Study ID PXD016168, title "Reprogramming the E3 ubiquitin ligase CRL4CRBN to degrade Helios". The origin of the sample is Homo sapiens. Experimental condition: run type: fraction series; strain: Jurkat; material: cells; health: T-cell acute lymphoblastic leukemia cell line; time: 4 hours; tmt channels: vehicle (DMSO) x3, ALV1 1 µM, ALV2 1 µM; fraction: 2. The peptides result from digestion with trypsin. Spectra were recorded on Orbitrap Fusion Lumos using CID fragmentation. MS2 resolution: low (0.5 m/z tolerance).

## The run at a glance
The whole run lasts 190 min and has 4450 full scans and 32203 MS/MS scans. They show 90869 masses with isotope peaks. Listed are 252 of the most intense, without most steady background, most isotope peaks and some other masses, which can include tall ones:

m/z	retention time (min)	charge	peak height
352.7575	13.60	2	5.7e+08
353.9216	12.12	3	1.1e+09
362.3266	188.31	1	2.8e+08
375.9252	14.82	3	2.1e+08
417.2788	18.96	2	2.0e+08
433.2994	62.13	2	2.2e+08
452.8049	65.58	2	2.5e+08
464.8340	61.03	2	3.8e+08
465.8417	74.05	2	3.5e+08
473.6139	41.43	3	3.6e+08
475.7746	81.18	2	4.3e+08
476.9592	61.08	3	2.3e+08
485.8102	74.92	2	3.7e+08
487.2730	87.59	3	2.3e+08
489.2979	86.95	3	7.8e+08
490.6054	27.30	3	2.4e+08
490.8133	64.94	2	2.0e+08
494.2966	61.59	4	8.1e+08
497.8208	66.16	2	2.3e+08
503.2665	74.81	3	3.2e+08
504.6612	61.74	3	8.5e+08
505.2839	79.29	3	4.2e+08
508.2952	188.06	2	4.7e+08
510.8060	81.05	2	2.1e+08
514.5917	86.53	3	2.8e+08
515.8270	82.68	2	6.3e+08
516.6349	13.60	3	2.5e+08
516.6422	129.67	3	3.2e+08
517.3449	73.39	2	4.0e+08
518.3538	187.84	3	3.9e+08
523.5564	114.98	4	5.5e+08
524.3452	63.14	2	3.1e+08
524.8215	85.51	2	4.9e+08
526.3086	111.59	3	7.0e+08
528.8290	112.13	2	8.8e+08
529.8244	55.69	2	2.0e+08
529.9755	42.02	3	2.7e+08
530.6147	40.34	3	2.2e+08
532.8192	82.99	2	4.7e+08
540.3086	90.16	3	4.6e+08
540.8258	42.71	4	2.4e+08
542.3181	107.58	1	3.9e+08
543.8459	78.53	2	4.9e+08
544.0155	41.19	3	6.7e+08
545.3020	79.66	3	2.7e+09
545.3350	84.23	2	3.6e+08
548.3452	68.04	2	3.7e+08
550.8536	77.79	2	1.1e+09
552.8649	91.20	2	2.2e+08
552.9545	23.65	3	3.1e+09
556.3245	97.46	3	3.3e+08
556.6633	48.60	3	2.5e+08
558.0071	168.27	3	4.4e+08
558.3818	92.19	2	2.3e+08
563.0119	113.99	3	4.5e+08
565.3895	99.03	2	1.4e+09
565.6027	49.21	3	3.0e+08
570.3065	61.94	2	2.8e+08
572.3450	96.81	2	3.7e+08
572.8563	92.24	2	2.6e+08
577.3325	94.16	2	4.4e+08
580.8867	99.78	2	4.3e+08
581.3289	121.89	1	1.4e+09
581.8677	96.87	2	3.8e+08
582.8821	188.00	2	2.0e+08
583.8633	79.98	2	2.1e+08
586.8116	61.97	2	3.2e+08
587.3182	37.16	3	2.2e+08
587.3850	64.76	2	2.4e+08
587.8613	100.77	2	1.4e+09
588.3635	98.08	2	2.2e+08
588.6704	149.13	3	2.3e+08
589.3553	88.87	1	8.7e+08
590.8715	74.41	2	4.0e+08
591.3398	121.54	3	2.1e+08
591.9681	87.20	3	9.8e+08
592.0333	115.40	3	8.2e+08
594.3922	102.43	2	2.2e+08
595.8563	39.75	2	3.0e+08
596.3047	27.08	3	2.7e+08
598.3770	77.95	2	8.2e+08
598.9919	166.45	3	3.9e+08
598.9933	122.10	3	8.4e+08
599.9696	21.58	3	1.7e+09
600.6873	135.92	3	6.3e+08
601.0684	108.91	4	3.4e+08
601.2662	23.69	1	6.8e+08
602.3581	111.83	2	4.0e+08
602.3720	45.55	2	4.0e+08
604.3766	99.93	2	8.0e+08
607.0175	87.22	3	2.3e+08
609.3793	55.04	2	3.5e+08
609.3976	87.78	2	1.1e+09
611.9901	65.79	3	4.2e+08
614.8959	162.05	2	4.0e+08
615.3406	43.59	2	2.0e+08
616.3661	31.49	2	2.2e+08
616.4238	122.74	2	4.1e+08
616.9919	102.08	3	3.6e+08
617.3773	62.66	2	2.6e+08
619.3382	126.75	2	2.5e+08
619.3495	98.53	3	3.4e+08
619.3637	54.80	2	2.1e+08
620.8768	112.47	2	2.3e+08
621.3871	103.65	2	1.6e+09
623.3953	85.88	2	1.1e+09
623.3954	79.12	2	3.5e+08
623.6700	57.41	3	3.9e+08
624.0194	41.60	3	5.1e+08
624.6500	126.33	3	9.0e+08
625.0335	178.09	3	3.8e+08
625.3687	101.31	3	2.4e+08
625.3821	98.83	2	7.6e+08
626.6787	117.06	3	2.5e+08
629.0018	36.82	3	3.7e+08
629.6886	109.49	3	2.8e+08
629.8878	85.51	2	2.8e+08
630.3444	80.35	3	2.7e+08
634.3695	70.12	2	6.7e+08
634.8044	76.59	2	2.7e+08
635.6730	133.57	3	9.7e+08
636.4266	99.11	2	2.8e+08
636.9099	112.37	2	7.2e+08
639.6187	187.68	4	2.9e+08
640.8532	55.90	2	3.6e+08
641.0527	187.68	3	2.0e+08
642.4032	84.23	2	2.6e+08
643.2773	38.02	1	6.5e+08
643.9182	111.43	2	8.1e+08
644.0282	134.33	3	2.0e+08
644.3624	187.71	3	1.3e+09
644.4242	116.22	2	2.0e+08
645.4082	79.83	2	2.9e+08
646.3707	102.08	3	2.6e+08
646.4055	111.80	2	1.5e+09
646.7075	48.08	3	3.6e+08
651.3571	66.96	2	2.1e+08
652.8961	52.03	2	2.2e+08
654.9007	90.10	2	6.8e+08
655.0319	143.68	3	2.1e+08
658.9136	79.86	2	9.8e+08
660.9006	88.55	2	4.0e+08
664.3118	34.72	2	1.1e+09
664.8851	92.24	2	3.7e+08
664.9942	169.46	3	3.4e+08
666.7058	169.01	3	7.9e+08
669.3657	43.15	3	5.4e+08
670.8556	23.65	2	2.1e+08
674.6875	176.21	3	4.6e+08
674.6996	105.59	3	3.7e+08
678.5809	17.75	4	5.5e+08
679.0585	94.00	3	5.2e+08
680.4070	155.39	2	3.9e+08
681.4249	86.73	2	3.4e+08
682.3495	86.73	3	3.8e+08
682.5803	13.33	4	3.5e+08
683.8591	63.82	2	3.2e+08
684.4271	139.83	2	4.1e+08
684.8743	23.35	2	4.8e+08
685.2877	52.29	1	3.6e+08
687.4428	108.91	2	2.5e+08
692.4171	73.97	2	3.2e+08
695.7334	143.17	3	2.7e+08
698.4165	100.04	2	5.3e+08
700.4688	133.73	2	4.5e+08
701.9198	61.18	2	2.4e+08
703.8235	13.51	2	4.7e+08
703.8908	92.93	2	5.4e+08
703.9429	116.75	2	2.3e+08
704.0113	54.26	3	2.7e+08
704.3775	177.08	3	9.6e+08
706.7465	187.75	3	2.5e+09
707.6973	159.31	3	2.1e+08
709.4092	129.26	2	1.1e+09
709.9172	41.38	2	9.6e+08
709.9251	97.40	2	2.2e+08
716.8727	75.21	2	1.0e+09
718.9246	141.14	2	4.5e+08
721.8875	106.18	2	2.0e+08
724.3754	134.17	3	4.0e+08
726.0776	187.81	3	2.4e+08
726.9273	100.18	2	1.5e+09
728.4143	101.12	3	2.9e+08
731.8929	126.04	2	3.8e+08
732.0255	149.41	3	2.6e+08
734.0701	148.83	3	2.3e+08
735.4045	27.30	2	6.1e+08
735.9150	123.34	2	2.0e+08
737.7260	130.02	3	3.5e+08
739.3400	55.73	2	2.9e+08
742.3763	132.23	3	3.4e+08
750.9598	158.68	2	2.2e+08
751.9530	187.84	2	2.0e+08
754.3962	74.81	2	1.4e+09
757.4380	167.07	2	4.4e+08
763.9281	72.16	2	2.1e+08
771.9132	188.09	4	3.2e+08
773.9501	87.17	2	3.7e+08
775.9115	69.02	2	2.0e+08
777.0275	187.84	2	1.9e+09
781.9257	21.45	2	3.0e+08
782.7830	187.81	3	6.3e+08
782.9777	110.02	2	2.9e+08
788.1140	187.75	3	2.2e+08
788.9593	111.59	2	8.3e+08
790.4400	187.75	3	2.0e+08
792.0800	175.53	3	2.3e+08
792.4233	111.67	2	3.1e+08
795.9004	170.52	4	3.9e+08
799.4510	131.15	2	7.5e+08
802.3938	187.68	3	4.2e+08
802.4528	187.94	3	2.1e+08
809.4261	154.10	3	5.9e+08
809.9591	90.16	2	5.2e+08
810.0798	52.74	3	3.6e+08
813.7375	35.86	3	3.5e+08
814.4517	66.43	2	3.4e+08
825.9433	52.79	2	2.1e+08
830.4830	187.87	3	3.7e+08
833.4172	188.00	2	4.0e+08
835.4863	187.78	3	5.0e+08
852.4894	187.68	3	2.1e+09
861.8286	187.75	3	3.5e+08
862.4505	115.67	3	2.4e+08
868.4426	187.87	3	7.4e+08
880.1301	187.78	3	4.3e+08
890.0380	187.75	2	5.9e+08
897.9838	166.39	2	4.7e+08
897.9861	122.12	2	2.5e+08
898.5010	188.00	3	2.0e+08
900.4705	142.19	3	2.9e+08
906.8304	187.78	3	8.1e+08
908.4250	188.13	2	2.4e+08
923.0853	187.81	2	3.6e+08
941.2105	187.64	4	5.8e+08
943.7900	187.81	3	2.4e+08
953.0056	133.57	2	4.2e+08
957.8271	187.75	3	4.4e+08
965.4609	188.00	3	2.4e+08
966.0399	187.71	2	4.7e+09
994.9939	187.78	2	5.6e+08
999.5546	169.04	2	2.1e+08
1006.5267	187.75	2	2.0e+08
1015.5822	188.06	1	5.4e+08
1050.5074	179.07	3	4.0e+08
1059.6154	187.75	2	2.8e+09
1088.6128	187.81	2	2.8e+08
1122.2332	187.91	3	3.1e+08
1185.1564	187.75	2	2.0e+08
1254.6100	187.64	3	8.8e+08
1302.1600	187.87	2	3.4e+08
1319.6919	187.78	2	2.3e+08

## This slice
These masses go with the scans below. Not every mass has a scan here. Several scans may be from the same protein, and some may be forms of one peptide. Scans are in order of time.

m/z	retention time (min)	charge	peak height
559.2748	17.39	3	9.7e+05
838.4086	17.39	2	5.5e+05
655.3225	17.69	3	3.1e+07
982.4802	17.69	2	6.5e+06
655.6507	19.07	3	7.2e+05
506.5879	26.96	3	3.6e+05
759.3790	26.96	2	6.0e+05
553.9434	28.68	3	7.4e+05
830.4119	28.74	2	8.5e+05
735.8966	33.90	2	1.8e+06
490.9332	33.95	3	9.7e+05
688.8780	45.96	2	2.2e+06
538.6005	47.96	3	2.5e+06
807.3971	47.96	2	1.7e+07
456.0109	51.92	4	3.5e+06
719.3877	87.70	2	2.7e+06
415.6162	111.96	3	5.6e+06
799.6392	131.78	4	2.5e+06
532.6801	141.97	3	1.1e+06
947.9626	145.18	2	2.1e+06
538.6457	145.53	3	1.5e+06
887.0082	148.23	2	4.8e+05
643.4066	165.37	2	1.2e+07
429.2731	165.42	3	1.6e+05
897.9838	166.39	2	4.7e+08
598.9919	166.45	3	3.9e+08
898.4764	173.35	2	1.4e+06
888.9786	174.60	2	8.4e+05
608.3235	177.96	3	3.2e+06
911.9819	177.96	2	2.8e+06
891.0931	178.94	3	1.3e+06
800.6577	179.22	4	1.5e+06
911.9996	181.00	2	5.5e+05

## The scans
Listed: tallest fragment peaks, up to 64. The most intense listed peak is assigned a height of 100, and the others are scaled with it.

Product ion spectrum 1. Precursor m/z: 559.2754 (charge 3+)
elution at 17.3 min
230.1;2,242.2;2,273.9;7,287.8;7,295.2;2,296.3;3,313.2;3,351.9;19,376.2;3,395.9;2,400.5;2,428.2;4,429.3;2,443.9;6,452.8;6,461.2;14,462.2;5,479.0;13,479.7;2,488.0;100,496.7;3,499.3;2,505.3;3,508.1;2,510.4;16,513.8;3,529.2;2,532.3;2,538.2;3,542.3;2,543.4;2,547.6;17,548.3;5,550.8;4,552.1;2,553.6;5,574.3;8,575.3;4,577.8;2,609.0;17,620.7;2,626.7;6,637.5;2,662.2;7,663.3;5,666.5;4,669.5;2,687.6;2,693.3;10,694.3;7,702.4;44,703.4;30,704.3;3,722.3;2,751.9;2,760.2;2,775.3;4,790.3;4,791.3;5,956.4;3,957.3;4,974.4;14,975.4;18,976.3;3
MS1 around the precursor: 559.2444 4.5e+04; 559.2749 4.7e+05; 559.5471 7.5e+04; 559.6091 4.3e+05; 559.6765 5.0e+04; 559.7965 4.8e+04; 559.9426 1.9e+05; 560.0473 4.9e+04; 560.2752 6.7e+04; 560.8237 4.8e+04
Matched peaks: 662.2: y5, 790.3: y6 +Q, 974.4: y8 +PS, 488.0: y8++, 461.2: b2 +(+229.16)-AC(+57.02), 574.3: b3 +L, 702.4: b4 +Q, 351.9: b4++, 443.9: b6++ +PS, 956.4: y8-H2O, 957.3: y8-NH3, 479.0: y8-H2O++, 462.2: b2 13C
Top hit: (+229.16)-AC(+57.02)LQPSQDPQM(+15.99)R
Assignment confidence: very strong
Source protein: Dynein axonemal assembly factor 5 (DNAAF5, Q86Y56)

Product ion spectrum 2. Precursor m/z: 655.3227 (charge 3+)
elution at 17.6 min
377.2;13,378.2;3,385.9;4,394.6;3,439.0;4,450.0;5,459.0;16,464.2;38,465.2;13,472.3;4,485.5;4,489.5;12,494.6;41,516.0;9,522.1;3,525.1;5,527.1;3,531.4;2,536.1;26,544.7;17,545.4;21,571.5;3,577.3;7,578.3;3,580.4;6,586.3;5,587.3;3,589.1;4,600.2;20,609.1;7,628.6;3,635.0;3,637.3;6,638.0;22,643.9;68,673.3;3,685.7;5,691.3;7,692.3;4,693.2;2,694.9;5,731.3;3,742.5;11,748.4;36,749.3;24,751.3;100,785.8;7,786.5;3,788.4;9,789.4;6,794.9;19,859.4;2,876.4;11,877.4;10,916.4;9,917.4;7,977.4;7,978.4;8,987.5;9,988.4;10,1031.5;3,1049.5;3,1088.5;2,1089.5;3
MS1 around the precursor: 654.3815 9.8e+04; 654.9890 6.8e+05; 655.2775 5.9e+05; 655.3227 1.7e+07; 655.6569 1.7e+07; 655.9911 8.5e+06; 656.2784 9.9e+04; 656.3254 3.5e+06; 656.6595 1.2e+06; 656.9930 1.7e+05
Matched peaks: 377.2: y3 +SDR, 464.2: y4 +S, 577.3: y5 +I, 691.3: y6 +N, 748.4: y7 +G, 876.4: y8 +Q, 977.4: y9 +T, 489.5: y9++, 472.3: b2 +(+229.16)-EI, 586.3: b3 +N, 788.4: b5 +SD, 916.4: b6 +Q, 987.5: b7 +A, 1088.5: b8 +T, 544.7: b8++, 751.3: b12++, 731.3: y7-NH3, 1031.5: y10-NH3, 378.2: y3 13C, 465.2: y4 13C, 578.3: y5 13C, 587.3: b3 13C, 692.3: y6 13C, 789.4: b5 13C
Top hit: (+229.16)-EINSDQATQGNISSDR
Assignment confidence: very strong
Source protein: Sister chromatid cohesion protein PDS5 homolog A (PDS5A, Q29RF7)

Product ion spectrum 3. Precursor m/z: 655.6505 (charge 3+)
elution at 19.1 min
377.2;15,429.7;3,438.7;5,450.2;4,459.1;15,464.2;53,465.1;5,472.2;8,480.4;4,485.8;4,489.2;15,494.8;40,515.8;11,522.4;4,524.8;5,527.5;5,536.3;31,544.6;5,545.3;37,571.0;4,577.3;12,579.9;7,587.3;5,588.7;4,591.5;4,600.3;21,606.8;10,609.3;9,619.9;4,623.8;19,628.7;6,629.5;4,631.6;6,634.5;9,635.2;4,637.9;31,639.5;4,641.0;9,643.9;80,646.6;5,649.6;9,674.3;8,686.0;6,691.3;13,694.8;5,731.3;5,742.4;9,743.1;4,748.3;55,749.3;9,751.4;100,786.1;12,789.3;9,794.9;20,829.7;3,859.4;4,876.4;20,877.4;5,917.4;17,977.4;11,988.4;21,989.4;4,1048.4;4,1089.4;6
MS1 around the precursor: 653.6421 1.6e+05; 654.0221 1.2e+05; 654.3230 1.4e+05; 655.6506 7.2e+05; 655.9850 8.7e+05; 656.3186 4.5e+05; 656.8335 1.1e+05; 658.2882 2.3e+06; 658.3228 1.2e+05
Against scan 2, this peptide measures about 0.98 Da heavier. Recurring here: scan 2's y3, y4, y5, y6, y7, y8, y9 and y9++.
Matched peaks: 377.2: y3 +SDR, 464.2: y4 +S, 577.3: y5 +I, 691.3: y6 +N, 748.3: y7 +G, 876.4: y8 +Q, 438.7: y8++, 977.4: y9 +T, 489.2: y9++, 1048.4: y10 +A, 524.8: y10++, 588.7: y11++ +Q, 472.2: b2 +(+229.16)-EI, 587.3: b3 +N(+0.98), 789.3: b5 +SD, 917.4: b6 +Q, 988.4: b7 +A, 494.8: b7++, 1089.4: b8 +T, 545.3: b8++, 609.3: b9++ +Q, 637.9: b10++ +G, 694.8: b11++ +N, 751.4: b12++ +I, 731.3: y7-NH3, 859.4: y8-NH3, 515.8: y10-H2O++, 536.3: b8-H2O++, 600.3: b9-H2O++, 742.4: b12-H2O++, 786.1: b13-H2O++, 794.9: b13++ or y15-H2O++, 649.6: precursor-H2O+++, 465.1: y4 13C, 749.3: y7 13C, 877.4: y8 13C, 989.4: b7 13C
Top hit: (+229.16)-EIN(+0.98)SDQATQGNISSDR
Assignment confidence: very strong
Source protein: Sister chromatid cohesion protein PDS5 homolog A (PDS5A, Q29RF7)

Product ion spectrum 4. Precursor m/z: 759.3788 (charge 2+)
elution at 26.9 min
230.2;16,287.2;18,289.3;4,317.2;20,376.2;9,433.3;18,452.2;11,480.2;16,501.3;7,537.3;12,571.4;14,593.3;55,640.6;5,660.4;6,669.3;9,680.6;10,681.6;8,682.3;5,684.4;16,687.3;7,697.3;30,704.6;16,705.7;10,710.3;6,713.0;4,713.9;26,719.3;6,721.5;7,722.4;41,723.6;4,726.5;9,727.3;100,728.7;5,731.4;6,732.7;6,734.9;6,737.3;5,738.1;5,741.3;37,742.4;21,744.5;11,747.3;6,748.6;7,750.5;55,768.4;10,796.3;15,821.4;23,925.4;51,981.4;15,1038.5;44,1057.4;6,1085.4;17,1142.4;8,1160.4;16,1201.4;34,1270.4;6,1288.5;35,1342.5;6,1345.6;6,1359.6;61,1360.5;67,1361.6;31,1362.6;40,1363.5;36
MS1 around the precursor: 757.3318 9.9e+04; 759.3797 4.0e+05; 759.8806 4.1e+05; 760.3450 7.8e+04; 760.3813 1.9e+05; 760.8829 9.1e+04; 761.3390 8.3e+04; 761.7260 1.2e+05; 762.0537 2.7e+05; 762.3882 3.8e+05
Matched peaks: 376.2: y1 +K(+229.16), 433.3: y2 +G, 593.3: y3 +C(+57.02), 722.4: y4 +E, 821.4: y5 +V, 981.4: y6 +C(+57.02), 1038.5: y7 +G, 1201.4: y8 +Y, 317.2: b1 +(+229.16)-S, 480.2: b2 +Y, 537.3: b3 +G, 697.3: b4 +C(+57.02), 796.3: b5 +V, 925.4: b6 +E, 1085.4: b7 +C(+57.02), 1142.4: b8 +G, 289.3: a1, 452.2: a2, 669.3: a4, 768.4: a5, 1057.4: a7, 750.5: precursor-H2O++, 723.6: y4 13C
Top hit: (+229.16)-SYGC(+57.02)VEC(+57.02)GK(+229.16)
Assignment confidence: very strong
Source protein: Zinc finger and SCAN domain-containing protein 25 (ZSCAN25, Q6NSZ9)

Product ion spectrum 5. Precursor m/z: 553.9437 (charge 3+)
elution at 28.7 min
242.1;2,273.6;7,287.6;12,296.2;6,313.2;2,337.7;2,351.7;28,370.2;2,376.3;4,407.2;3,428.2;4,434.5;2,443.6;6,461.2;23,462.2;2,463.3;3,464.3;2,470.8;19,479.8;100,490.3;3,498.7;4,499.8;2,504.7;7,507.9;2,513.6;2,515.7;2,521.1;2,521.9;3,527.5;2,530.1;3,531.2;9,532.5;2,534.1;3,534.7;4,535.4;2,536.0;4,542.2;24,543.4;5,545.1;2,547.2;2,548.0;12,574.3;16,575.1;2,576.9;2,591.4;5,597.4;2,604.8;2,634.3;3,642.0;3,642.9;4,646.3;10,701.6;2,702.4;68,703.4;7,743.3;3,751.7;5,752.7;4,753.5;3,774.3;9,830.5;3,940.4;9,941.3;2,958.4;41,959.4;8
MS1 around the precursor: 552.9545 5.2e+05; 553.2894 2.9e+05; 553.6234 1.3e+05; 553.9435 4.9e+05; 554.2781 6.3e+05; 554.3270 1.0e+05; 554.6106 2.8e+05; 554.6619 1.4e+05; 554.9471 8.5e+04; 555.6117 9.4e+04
Relative to scan 1, the neutral mass is about 16.00 Da lighter. Shared peaks include that scan's b2, b3, b4 and b4++. Moved by the same mass, divided by the ion's charge: scan 1's y5 to 646.3, y6 to 774.3, y8 to 958.4, y8++ to 479.8.
Matched peaks: 531.2: y4, 646.3: y5 +D, 774.3: y6 +Q, 958.4: y8 +PS, 479.8: y8++, 461.2: b2 +(+229.16)-AC(+57.02), 574.3: b3 +L, 287.6: b3++, 702.4: b4 +Q, 351.7: b4++, 507.9: b7++ +PSQ, 743.3: b11++, 940.4: y8-H2O, 470.8: y8-H2O++, 548.0: precursor-H2O+++, 462.2: b2 13C, 575.1: b3 13C, 703.4: b4 13C, 941.3: y8-H2O 13C, 959.4: y8 13C
Top hit: (+229.16)-AC(+57.02)LQPSQDPQMR
Assignment confidence: very strong
Source protein: Dynein axonemal assembly factor 5 (DNAAF5, Q86Y56)

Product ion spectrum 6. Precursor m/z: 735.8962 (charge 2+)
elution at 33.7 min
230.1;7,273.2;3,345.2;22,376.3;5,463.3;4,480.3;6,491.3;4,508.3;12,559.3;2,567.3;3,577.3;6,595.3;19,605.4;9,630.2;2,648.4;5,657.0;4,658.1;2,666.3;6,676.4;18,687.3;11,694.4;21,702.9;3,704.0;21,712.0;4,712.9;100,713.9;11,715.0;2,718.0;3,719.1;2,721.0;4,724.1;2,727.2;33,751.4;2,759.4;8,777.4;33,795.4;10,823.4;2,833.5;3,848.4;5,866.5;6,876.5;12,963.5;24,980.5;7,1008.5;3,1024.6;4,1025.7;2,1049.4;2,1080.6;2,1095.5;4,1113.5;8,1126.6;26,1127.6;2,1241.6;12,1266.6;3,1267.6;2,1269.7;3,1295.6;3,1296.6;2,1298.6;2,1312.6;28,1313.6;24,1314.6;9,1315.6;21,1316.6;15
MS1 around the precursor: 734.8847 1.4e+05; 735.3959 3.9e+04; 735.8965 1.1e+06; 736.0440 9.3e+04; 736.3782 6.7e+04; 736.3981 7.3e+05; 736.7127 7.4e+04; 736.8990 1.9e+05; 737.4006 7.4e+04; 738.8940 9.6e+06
Matched peaks: 376.3: y1 +K(+229.16), 491.3: y2 +S(+27.99), 605.4: y3 +N, 676.4: y4 +A, 777.4: y5 +T, 876.5: y6 +V, 963.5: y7 +S, 1126.6: y8 +Y, 345.2: b1 +(+229.16)-D, 508.3: b2 +Y, 595.3: b3 +S, 694.4: b4 +V, 795.4: b5 +T, 866.5: b6 +A, 980.5: b7 +N, 1095.5: b8 +S(+27.99), 759.4: y5-H2O, 577.3: b3-H2O, 848.4: b6-H2O, 480.3: a2, 567.3: a3, 666.3: a4, 727.2: precursor-H2O++, 1127.6: y8 13C
Top hit: (+229.16)-DYSVTANS(+27.99)K(+229.16)
Assignment confidence: strong
Source protein: L-lactate dehydrogenase B chain (LDHB, P07195)

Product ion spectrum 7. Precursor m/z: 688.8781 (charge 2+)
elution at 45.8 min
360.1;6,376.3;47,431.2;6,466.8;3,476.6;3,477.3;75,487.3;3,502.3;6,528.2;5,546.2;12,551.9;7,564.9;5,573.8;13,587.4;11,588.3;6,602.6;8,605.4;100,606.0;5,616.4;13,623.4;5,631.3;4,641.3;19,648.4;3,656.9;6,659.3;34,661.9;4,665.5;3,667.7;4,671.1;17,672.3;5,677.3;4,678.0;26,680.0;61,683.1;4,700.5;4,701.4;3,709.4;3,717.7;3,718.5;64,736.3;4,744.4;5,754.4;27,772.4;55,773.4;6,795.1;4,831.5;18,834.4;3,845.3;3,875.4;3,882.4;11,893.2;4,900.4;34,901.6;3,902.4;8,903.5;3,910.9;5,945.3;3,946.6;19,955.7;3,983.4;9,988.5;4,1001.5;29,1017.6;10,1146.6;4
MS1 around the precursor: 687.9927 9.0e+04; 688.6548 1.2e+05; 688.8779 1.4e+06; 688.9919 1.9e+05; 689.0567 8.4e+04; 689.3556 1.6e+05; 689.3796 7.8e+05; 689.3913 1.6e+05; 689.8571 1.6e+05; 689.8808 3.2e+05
Matched peaks: 376.3: y1 +K(+229.16), 477.3: y2 +T, 605.4: y3 +Q, 718.5: y4 +L, 831.5: y5 +L, 946.6: y6 +D, 1017.6: y7 +A, 1146.6: y8 +E, 573.8: y8++, 360.1: b3 +TEE, 431.2: b4 +A, 546.2: b5 +D, 659.3: b6 +L, 772.4: b7 +L, 900.4: b8 +Q, 1001.5: b9 +T, 587.4: y3-H2O, 700.5: y4-H2O, 528.2: b5-H2O, 641.3: b6-H2O, 754.4: b7-H2O, 882.4: b8-H2O, 983.4: b9-H2O, 631.3: a6, 744.4: a7, 680.0: precursor-H2O++, 773.4: b7 13C, 901.6: b8 13C
Top hit: TEEADLLQTK(+229.16)
Assignment confidence: very strong
Source protein: Structural maintenance of chromosomes protein 2 (SMC2, O95347)

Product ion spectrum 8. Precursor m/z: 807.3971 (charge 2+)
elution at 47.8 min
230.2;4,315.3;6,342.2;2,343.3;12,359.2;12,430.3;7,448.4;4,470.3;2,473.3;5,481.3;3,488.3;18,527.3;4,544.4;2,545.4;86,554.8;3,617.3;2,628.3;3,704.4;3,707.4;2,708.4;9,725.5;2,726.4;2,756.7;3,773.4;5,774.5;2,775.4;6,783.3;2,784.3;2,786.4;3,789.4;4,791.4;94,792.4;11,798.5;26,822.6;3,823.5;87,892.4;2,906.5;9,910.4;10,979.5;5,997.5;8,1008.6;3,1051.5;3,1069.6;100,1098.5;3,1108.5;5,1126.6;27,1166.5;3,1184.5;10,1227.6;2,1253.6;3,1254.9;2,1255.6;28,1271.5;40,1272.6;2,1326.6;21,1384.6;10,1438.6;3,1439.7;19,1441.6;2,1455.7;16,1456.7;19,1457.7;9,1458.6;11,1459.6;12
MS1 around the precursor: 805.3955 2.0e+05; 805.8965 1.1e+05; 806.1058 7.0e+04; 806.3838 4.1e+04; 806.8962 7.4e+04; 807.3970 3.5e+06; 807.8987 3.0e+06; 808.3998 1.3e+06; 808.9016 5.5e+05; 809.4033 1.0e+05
Matched peaks: 359.2: y3 +AIR, 488.3: y4 +E, 617.3: y5 +E, 704.4: y6 +S, 791.4: y7 +S, 906.5: y8 +D, 1069.6: y9 +Y, 1184.5: y10 +D, 1271.5: y11 +S, 343.3: b1 +(+229.16)-L, 430.3: b2 +S, 545.4: b3 +D, 708.4: b4 +Y, 823.5: b5 +D, 910.4: b6 +S, 997.5: b7 +S, 1126.6: b8 +E, 1255.6: b9 +E, 1326.6: b10 +A, 1439.7: b11 +I, 342.2: y3-NH3, 470.3: y4-H2O, 773.4: y7-H2O, 1051.5: y9-H2O, 1166.5: y10-H2O, 1253.6: y11-H2O, 527.3: b3-H2O, 892.4: b6-H2O, 979.5: b7-H2O, 1108.5: b8-H2O, 315.3: a1, 1098.5: a8, 1227.6: a9, 798.5: precursor-H2O++, 792.4: y7 13C, 1272.6: y11 13C
Top hit: (+229.16)-LSDYDSSEEAIR
Assignment confidence: very strong
Source protein: Superkiller complex protein 3 (SKIC3, Q6PGP7)

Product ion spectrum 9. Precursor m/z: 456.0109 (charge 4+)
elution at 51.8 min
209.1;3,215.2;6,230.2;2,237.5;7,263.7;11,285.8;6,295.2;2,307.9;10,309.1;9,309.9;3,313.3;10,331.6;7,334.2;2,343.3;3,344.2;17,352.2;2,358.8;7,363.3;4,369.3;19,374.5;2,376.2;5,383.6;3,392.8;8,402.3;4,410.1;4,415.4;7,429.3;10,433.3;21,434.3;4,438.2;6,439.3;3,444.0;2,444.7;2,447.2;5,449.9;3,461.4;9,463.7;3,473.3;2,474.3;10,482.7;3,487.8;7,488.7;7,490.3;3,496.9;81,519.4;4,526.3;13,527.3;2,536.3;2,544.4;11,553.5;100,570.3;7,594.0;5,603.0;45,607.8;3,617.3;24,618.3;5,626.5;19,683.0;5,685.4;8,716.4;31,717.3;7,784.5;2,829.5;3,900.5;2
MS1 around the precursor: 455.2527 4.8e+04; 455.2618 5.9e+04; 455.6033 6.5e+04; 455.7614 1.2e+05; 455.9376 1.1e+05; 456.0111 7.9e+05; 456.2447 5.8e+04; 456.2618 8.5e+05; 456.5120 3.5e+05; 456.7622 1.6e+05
Matched peaks: 376.2: y1 +K(+229.16), 433.3: y2 +G, 570.3: y3 +H, 685.4: y4 +D, 784.5: y5 +V, 392.8: y5++, 461.4: y6++ +H, 307.9: y6+++, 496.9: y7++ +A, 553.5: y8++ +L, 369.3: y8+++, 603.0: y9++ +V, 683.0: y10++ +C(+57.02), 344.2: b1 +(+229.16)-N, 617.3: b3 +IC(+57.02), 716.4: b4 +V, 829.5: b5 +L, 900.5: b6 +A, 626.5: b9++ +HVD, 544.4: y8-H2O++, 429.3: a2, 434.3: y2 13C, 618.3: b3 13C, 717.3: b4 13C
Top hit: (+229.16)-NIC(+57.02)VLAHVDHGK(+229.16)
Assignment confidence: very strong
Source protein: Elongation factor-like GTPase 1 (EFL1, Q7Z2Z2)

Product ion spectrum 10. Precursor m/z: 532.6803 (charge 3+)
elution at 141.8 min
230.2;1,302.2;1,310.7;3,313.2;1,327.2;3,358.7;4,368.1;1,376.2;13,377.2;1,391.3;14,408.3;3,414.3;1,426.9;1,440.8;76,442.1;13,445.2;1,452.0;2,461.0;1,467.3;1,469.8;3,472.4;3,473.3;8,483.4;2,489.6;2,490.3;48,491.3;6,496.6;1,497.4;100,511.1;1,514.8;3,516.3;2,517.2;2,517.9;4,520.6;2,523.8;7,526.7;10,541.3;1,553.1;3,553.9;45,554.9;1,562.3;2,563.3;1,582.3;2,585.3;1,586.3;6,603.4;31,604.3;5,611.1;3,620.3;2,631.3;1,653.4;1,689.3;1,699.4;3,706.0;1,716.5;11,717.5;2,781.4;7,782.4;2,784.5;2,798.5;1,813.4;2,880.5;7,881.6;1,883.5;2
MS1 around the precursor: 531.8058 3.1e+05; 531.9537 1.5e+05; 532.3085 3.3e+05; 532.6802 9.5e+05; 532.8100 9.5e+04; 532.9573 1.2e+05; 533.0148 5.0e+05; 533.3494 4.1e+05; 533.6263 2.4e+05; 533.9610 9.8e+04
Matched peaks: 376.2: y1 +K(+229.16), 490.3: y2 +N, 603.4: y3 +L, 716.5: y4 +I, 358.7: y4++, 408.3: y5++ +V, 582.3: b4, 327.2: b5++ +A, 781.4: b6 +Q, 391.3: b6++, 880.5: b7 +V, 440.8: b7++, 497.4: b8++ +I, 553.9: b9++ +L, 611.1: b10++ +N, 473.3: y2-NH3, 586.3: y3-NH3, 699.4: y4-NH3, 526.7: precursor-H2O+++, 377.2: y1 13C, 491.3: y2 13C, 604.3: y3 13C, 717.5: y4 13C, 782.4: b6 13C, 881.6: b7 13C
Top hit: (+229.16)-AIPAAQVILNK(+229.16)
Assignment confidence: very strong
Source protein: Superkiller complex protein 3 (SKIC3, Q6PGP7)

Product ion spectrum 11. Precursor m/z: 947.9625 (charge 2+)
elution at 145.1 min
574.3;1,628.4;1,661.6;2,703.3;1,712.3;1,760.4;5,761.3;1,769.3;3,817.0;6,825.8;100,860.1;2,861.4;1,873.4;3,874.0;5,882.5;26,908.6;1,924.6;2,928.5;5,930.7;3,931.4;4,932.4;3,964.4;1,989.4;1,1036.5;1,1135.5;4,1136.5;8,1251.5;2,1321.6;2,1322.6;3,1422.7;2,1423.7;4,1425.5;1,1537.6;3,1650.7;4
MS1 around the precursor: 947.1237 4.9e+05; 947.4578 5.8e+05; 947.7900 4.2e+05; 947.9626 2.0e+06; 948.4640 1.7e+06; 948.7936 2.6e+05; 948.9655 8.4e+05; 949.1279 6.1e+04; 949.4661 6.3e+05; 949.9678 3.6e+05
Matched peaks: 574.3: y5, 760.4: y7 +DA, 1537.6: y14, 931.4: b6, 1135.5: b8 +GF, 1321.6: b10 +DA, 1422.7: b11 +T, 761.3: y7 13C
Top hit: (+229.16)-QLC(+57.02)DNAGFDATNILN
Assignment confidence: strong
Source protein: T-complex protein 1 subunit eta (CCT7, Q99832)

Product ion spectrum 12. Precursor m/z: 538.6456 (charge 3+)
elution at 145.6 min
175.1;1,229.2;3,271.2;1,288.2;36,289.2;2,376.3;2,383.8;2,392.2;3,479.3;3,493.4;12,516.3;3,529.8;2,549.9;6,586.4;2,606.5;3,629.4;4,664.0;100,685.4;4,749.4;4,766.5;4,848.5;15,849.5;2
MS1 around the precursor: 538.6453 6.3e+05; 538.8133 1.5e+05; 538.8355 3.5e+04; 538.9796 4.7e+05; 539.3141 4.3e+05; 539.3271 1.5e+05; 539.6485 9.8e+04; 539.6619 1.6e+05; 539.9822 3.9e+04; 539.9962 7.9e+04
Matched peaks: 175.1: y1 +R, 288.2: y2 +I, 516.3: y4 +LD, 629.4: y5 +L, 766.5: y6 +H, 383.8: y6++, 586.4: b3 +(+229.16)-VEQ, 749.4: b4 +Y, 848.5: b5 +V, 493.4: b6++ +H, 549.9: b7++ +L, 606.5: b8++ +L, 664.0: b9++ +D, 849.5: b5 13C
Top hit: (+229.16)-VEQYVHLLDIR
Assignment confidence: very strong
Source protein: Protein fantom (RPGRIP1L, Q68CZ1)

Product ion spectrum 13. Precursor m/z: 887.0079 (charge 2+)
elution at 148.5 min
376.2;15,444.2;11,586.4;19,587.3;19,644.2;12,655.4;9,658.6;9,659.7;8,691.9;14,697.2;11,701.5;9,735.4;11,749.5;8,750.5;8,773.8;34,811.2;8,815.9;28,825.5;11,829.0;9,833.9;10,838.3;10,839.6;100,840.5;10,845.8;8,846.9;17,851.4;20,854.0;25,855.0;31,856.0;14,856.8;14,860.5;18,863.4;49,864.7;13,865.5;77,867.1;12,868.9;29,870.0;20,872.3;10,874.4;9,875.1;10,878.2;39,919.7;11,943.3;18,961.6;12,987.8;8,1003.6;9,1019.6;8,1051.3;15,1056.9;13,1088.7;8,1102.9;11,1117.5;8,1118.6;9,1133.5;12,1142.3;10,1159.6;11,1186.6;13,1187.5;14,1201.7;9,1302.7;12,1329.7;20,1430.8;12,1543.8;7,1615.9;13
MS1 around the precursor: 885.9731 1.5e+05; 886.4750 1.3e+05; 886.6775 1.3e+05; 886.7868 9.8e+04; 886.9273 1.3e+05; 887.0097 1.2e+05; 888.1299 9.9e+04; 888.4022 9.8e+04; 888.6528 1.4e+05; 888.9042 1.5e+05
Matched peaks: 444.2: y4, 1201.7: y12, 1302.7: y13 +T, 1430.8: y14 +Q, 872.3: b6, 1329.7: b11, 878.2: precursor-H2O++
Top hit: (+229.16)-IQTSVNALSADVLGR
Assignment confidence: strong
Source protein: T-complex protein 1 subunit eta (CCT7, Q99832)

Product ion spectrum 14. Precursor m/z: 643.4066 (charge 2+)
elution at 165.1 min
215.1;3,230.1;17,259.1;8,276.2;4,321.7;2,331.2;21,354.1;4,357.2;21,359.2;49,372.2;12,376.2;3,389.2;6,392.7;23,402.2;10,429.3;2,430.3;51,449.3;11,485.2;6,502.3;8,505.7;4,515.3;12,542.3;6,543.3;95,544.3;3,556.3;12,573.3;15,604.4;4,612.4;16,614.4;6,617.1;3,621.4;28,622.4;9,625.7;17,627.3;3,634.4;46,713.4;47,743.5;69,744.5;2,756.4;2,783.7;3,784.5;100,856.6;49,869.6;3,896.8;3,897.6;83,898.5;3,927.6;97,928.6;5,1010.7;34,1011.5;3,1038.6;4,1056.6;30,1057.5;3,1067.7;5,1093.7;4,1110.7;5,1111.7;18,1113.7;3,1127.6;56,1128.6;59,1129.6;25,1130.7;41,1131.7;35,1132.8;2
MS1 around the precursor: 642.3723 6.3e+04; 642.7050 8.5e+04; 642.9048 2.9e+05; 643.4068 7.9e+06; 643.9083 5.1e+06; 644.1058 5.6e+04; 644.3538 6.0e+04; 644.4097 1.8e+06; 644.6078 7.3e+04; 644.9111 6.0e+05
Matched peaks: 276.2: y2 +TR, 389.2: y3 +L, 502.3: y4 +L, 573.3: y5 +A, 743.5: y7 +VA, 856.6: y8 +I, 927.6: y9 +A, 359.2: b1 +(+229.16)-E, 430.3: b2 +A, 543.3: b3 +I, 713.4: b5 +VA, 784.5: b6 +A, 897.6: b7 +L, 1010.7: b8 +L, 1111.7: b9 +T, 259.1: y2-NH3, 485.2: y4-NH3, 556.3: y5-NH3, 627.3: y6-NH3, 1093.7: b9-H2O, 331.2: a1, 402.2: a2, 515.3: a3, 614.4: a4, 756.4: a6, 869.6: a7, 372.2: y3-NH3 or y7++, 634.4: precursor-H2O++, 544.3: b3 13C, 744.5: y7 13C, 898.5: b7 13C, 928.6: y9 13C, 1011.5: b8 13C
Top hit: (+229.16)-EAIVAALLTR
Assignment confidence: very strong
Source protein: Probable ATP-dependent RNA helicase DDX27 (DDX27, Q96GQ7)

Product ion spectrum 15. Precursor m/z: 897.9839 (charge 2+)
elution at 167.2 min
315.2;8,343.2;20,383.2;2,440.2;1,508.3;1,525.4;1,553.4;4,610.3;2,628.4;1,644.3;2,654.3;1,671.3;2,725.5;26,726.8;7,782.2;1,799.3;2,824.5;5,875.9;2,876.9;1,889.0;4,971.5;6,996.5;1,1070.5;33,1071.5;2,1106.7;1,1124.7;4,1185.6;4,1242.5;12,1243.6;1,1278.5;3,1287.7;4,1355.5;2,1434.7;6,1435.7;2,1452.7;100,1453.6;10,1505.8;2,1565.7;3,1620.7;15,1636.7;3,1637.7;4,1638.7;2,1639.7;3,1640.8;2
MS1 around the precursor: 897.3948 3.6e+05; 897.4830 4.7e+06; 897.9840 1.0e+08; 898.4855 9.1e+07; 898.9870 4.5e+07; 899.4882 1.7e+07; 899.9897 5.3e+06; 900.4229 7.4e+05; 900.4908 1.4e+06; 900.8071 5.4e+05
Matched peaks: 508.3: y4, 671.3: y5 +Y, 799.3: y6 +Q, 971.5: y8 +AT, 1070.5: y9 +V, 1185.6: y10 +D, 1242.5: y11 +G, 1355.5: y12 +I, 1452.7: y13 +P, 726.8: y13++, 343.2: b1 +(+229.16)-L, 553.4: b3 +PI, 725.5: b5 +GD, 824.5: b6 +V, 996.5: b8 +AT, 1124.7: b9 +Q, 1287.7: b10 +Y, 1505.8: b12 +FA, 1620.7: b13 +D, 654.3: y5-NH3, 1106.7: b9-H2O, 315.2: a1, 525.4: a3, 889.0: precursor-H2O++, 1071.5: y9 13C, 1243.6: y11 13C, 1453.6: y13 13C
Top hit: (+229.16)-LPIGDVATQYFADR
Assignment confidence: very strong
Source protein: T-complex protein 1 subunit eta (CCT7, Q99832)

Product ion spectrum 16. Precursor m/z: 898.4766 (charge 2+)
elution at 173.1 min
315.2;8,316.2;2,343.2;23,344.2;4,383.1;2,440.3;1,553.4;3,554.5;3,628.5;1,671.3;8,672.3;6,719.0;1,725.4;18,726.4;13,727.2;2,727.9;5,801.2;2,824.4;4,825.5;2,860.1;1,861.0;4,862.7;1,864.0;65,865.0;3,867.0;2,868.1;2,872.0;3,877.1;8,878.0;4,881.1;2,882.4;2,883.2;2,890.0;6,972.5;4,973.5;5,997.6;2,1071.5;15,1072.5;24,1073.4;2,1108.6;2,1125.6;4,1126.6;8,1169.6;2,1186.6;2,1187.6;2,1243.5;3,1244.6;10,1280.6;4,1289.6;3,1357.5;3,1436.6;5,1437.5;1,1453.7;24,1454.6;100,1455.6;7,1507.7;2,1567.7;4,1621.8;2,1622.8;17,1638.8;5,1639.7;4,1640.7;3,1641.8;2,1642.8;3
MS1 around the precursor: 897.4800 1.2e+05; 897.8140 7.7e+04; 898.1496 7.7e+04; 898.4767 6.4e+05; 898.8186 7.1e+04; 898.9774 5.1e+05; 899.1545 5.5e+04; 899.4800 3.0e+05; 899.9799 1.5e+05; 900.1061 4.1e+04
Matched peaks: 671.3: y5, 972.5: y8 +ATQ(+0.98), 1071.5: y9 +V, 1243.5: y11 +GD, 1453.7: y13 +PI, 343.2: b1 +(+229.16)-L, 440.3: b2 +P, 553.4: b3 +I, 725.4: b5 +GD, 824.4: b6 +V, 1125.6: b9 +ATQ(+0.98), 1621.8: b13, 1436.6: y13-NH3, 1108.6: b9-NH3, 315.2: a1, 825.5: b6 13C, 1437.5: y13-NH3 13C
Top hit: (+229.16)-LPIGDVATQ(+0.98)YFADR
Assignment confidence: weak
Source protein: T-complex protein 1 subunit eta (CCT7, Q99832), if the peptide is right

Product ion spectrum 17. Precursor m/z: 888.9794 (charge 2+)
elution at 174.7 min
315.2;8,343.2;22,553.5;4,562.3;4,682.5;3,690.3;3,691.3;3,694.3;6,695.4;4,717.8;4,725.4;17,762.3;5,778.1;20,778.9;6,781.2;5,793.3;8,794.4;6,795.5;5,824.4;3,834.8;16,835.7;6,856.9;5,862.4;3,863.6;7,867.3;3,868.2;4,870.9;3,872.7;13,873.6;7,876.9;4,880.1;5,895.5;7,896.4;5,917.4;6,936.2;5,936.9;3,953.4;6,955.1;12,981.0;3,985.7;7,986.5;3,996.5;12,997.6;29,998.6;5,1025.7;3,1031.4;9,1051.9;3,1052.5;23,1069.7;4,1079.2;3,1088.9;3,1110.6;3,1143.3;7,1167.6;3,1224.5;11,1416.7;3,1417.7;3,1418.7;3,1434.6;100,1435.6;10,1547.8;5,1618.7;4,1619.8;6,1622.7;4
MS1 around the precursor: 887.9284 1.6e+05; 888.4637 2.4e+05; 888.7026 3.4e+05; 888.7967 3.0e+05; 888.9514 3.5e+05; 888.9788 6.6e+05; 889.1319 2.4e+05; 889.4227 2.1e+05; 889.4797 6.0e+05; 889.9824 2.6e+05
Matched peaks: 781.2: y6, 953.4: y8 +AT, 1052.5: y9 +V, 1167.6: y10 +D, 1224.5: y11 +G, 1434.6: y13 +PI, 717.8: y13++, 553.5: b3 +(+229.16)-LPI, 725.4: b5 +GD, 824.4: b6 +V, 895.5: b7 +A, 996.5: b8 +T, 315.2: a1, 343.2: b1 or y3, 880.1: precursor-H2O++, 896.4: b7 13C, 1435.6: y13 13C
Top hit: (+229.16)-LPIGDVATQYFAD(-18.01)R
Assignment confidence: very weak
Other possibilities: (+229.16)-LPIGDVAT(-18.01)QYFADR (very weak)
The site of the modification is ambiguous.
Source protein: T-complex protein 1 subunit eta (CCT7, Q99832), if the peptide is right

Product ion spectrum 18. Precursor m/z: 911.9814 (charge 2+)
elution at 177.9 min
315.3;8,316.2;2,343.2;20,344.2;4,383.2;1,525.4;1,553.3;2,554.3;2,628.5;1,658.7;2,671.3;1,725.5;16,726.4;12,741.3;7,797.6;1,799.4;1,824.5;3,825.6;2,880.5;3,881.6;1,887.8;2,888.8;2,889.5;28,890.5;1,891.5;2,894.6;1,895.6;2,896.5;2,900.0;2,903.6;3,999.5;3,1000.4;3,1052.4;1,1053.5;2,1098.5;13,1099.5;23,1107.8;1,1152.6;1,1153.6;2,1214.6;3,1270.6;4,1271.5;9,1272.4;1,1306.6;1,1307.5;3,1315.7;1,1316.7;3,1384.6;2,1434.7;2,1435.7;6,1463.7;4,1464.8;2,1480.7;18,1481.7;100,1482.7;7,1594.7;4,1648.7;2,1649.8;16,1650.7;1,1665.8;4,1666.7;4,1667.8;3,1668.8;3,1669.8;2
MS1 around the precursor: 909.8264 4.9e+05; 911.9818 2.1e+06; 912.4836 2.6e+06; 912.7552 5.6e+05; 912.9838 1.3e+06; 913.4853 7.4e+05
Relative to scan 15, this peptide measures about 28.00 Da heavier. Recurring here: that scan's b1, b3, b5, b6, y5 and y6. Shifted by that mass: that scan's b9 to 1152.6, b13 to 1648.7, y8 to 999.5, y9 to 1098.5, y11 to 1270.6.
Matched peaks: 671.3: y5, 799.4: y6 +Q, 999.5: y8 +AT(+27.99), 1098.5: y9 +V, 1270.6: y11 +GD, 1480.7: y13 +PI, 343.2: b1 +(+229.16)-L, 553.3: b3 +PI, 725.5: b5 +GD, 824.5: b6 +V, 895.6: b7 +A, 1152.6: b9 +T(+27.99)Q, 1648.7: b13, 1463.7: y13-NH3, 315.3: a1, 525.4: a3, 1464.8: y13-NH3 13C
Top hit: (+229.16)-LPIGDVAT(+27.99)QYFADR
Assignment confidence: strong
Source protein: T-complex protein 1 subunit eta (CCT7, Q99832)

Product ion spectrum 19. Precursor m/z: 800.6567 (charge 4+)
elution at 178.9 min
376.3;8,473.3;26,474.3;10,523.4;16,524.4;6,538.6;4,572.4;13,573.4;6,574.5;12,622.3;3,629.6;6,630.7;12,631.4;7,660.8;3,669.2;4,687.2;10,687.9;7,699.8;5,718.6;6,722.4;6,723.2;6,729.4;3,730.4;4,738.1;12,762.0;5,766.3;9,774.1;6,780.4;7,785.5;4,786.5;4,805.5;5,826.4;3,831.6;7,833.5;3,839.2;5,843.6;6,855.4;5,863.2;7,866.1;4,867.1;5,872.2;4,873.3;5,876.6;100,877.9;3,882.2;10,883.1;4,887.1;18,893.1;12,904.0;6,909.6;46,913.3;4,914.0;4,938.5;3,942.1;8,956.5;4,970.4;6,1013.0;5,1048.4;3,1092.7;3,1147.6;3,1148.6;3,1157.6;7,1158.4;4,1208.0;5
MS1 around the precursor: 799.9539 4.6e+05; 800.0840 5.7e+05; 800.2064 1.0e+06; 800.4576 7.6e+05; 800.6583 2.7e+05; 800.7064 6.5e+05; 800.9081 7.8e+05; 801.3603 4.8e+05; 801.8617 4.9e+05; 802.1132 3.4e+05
Matched peaks: 376.3: y1 +K(+229.16), 523.4: y2 +F, 914.0: y15++, 1048.4: b7, 1147.6: b8 +V, 574.5: b8++, 738.1: b11++ +IIT, 572.4: a3, 524.4: y2 13C, 1148.6: b8 13C
Top hit: (+229.16)-QNQDAFDVIITDSSDPM(+15.99)GPAESLFK(+229.16)
Assignment confidence: strong
Source protein: Spermidine synthase (SRM, P19623)

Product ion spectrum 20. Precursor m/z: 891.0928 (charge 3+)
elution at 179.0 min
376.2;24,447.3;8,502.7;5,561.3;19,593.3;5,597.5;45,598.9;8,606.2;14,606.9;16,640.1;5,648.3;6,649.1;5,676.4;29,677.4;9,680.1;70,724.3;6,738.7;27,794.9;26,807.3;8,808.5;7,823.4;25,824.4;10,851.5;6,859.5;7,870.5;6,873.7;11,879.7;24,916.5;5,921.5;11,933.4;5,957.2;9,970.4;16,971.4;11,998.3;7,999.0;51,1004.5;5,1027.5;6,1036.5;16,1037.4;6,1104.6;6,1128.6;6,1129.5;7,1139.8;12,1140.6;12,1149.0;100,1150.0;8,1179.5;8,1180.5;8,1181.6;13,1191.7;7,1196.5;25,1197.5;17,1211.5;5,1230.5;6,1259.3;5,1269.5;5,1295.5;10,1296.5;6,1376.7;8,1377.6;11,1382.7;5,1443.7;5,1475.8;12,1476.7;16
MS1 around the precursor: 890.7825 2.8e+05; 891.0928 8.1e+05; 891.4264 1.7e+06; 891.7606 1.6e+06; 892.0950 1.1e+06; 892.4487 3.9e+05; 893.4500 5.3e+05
Matched peaks: 376.2: y1 +K(+229.16), 447.3: y2 +A, 561.3: y3 +N, 676.4: y4 +D, 807.3: y5 +M, 921.5: y6 +N, 1036.5: y7 +D, 1196.5: y8 +C(+57.02), 598.9: y8++, 1295.5: y9 +V, 648.3: y9++, 851.5: y13++, 724.3: b4, 823.4: b5 +V, 970.4: b6 +F, 1027.5: b7 +G, 1128.6: b8 +T, 1376.7: b10 +TF, 1475.8: b11 +V, 738.7: b11++, 1149.0: b18++, 1179.5: y8-NH3, 1211.5: b9-H2O, 606.2: b9-H2O++, 680.1: b10-H2O++, 677.4: y4 13C, 824.4: b5 13C, 971.4: b6 13C, 1037.4: y7 13C, 1197.5: y8 13C, 1296.5: y9 13C
Top hit: (+229.16)-AM(+15.99)EFVFGTTFVC(+57.02)DNMDNAK(+229.16)
Assignment confidence: very strong
Source protein: Structural maintenance of chromosomes protein 2 (SMC2, O95347)

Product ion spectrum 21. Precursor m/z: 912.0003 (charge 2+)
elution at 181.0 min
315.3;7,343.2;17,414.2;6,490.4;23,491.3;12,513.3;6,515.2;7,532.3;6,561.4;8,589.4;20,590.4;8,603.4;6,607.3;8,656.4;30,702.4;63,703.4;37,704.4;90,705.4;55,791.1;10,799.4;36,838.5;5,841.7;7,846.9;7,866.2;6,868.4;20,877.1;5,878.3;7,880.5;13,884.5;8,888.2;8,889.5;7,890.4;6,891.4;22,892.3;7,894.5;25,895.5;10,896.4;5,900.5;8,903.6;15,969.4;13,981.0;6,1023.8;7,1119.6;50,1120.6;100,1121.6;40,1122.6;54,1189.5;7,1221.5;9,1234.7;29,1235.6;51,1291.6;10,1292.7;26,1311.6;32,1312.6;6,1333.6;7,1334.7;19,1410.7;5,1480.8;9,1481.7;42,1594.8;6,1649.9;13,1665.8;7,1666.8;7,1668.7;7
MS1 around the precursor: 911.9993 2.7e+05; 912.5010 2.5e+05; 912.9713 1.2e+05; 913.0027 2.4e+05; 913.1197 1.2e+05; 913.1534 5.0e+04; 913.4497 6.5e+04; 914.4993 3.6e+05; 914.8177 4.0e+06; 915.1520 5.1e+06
Matched peaks: 532.3: y4, 603.4: y5 +A, 702.4: y6 +V, 1119.6: y10, 1234.7: y11 +N(+0.98), 1333.6: y12 +V, 1480.8: y13 +F, 343.2: b1 +(+229.16)-I, 490.4: b2 +F, 589.4: b3 +V, 704.4: b4 +N(+0.98), 1291.6: b10, 515.2: y4-NH3, 900.5: y8-H2O, 315.3: a1, 561.4: a3, 590.4: b3 13C, 703.4: y6 13C
Top hit: (+229.16)-IFVN(+0.98)SNTDVAPFLR
Assignment confidence: strong
Source protein: Probable ATP-dependent RNA helicase DDX27 (DDX27, Q96GQ7)

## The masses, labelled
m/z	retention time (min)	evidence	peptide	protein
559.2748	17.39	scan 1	(+229.16)-AC(+57.02)LQPSQDPQM(+15.99)R	DNAAF5
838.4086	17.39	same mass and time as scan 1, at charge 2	(+229.16)-AC(+57.02)LQPSQDPQM(+15.99)R	DNAAF5
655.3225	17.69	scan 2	(+229.16)-EINSDQATQGNISSDR	PDS5A
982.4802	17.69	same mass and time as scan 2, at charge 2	(+229.16)-EINSDQATQGNISSDR	PDS5A
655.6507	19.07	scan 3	(+229.16)-EIN(+0.98)SDQATQGNISSDR	PDS5A
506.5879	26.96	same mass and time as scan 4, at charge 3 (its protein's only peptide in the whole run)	(+229.16)-SYGC(+57.02)VEC(+57.02)GK(+229.16)	ZSCAN25 (rests on one peptide)
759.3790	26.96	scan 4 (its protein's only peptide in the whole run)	(+229.16)-SYGC(+57.02)VEC(+57.02)GK(+229.16)	ZSCAN25 (rests on one peptide)
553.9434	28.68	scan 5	(+229.16)-AC(+57.02)LQPSQDPQMR	DNAAF5
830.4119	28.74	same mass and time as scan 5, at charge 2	(+229.16)-AC(+57.02)LQPSQDPQMR	DNAAF5
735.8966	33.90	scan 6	(+229.16)-DYSVTANS(+27.99)K(+229.16)	LDHB
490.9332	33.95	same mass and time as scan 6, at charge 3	(+229.16)-DYSVTANS(+27.99)K(+229.16)	LDHB
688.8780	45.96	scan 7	TEEADLLQTK(+229.16)	SMC2
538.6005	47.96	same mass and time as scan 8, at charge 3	(+229.16)-LSDYDSSEEAIR	SKIC3
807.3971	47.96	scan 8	(+229.16)-LSDYDSSEEAIR	SKIC3
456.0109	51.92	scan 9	(+229.16)-NIC(+57.02)VLAHVDHGK(+229.16)	EFL1
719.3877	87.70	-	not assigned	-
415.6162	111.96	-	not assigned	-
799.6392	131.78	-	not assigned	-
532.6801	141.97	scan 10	(+229.16)-AIPAAQVILNK(+229.16)	SKIC3
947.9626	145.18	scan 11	(+229.16)-QLC(+57.02)DNAGFDATNILN	CCT7
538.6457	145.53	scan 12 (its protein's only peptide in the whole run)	(+229.16)-VEQYVHLLDIR	RPGRIP1L (rests on one peptide)
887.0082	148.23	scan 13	(+229.16)-IQTSVNALSADVLGR	CCT7
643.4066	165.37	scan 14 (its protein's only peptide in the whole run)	(+229.16)-EAIVAALLTR	DDX27 (rests on one peptide)
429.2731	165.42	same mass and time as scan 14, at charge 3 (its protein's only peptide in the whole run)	(+229.16)-EAIVAALLTR	DDX27 (rests on one peptide)
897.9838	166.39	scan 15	(+229.16)-LPIGDVATQYFADR	CCT7
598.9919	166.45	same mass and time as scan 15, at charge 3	(+229.16)-LPIGDVATQYFADR	CCT7
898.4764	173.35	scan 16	(+229.16)-LPIGDVATQ(+0.98)YFADR (only a guess)	CCT7, if the peptide is right
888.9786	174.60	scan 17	(+229.16)-LPIGDVATQYFAD(-18.01)R (only a guess)	CCT7, if the peptide is right
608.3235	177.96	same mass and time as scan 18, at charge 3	(+229.16)-LPIGDVAT(+27.99)QYFADR	CCT7
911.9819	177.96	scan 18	(+229.16)-LPIGDVAT(+27.99)QYFADR	CCT7
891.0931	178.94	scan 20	(+229.16)-AM(+15.99)EFVFGTTFVC(+57.02)DNMDNAK(+229.16)	SMC2
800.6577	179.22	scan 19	(+229.16)-QNQDAFDVIITDSSDPM(+15.99)GPAESLFK(+229.16)	SRM
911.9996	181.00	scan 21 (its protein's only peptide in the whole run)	(+229.16)-IFVN(+0.98)SNTDVAPFLR	DDX27 (rests on one peptide)

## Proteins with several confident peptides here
- Scans 7 and 20: 2 peptides of Structural maintenance of chromosomes protein 2 (SMC2, O95347). These scans cover residues 619-637 and 723-732 of its 1197 residues.
- Scans 8 and 10: 2 peptides of Superkiller complex protein 3 (SKIC3, Q6PGP7). These scans cover residues 363-374 and 961-971 of its 1564 residues.
- Scans 11, 13, 15 and 18: 3 peptides of T-complex protein 1 subunit eta (CCT7, Q99832). These scans cover residues 293-306, 330-344 and 448-462 of its 543 residues. Scans 16 and 17 may belong here too.
- Scans 14 and 21: 2 peptides of Probable ATP-dependent RNA helicase DDX27 (DDX27, Q96GQ7). These scans cover residues 392-405 and 420-429 of its 765 residues.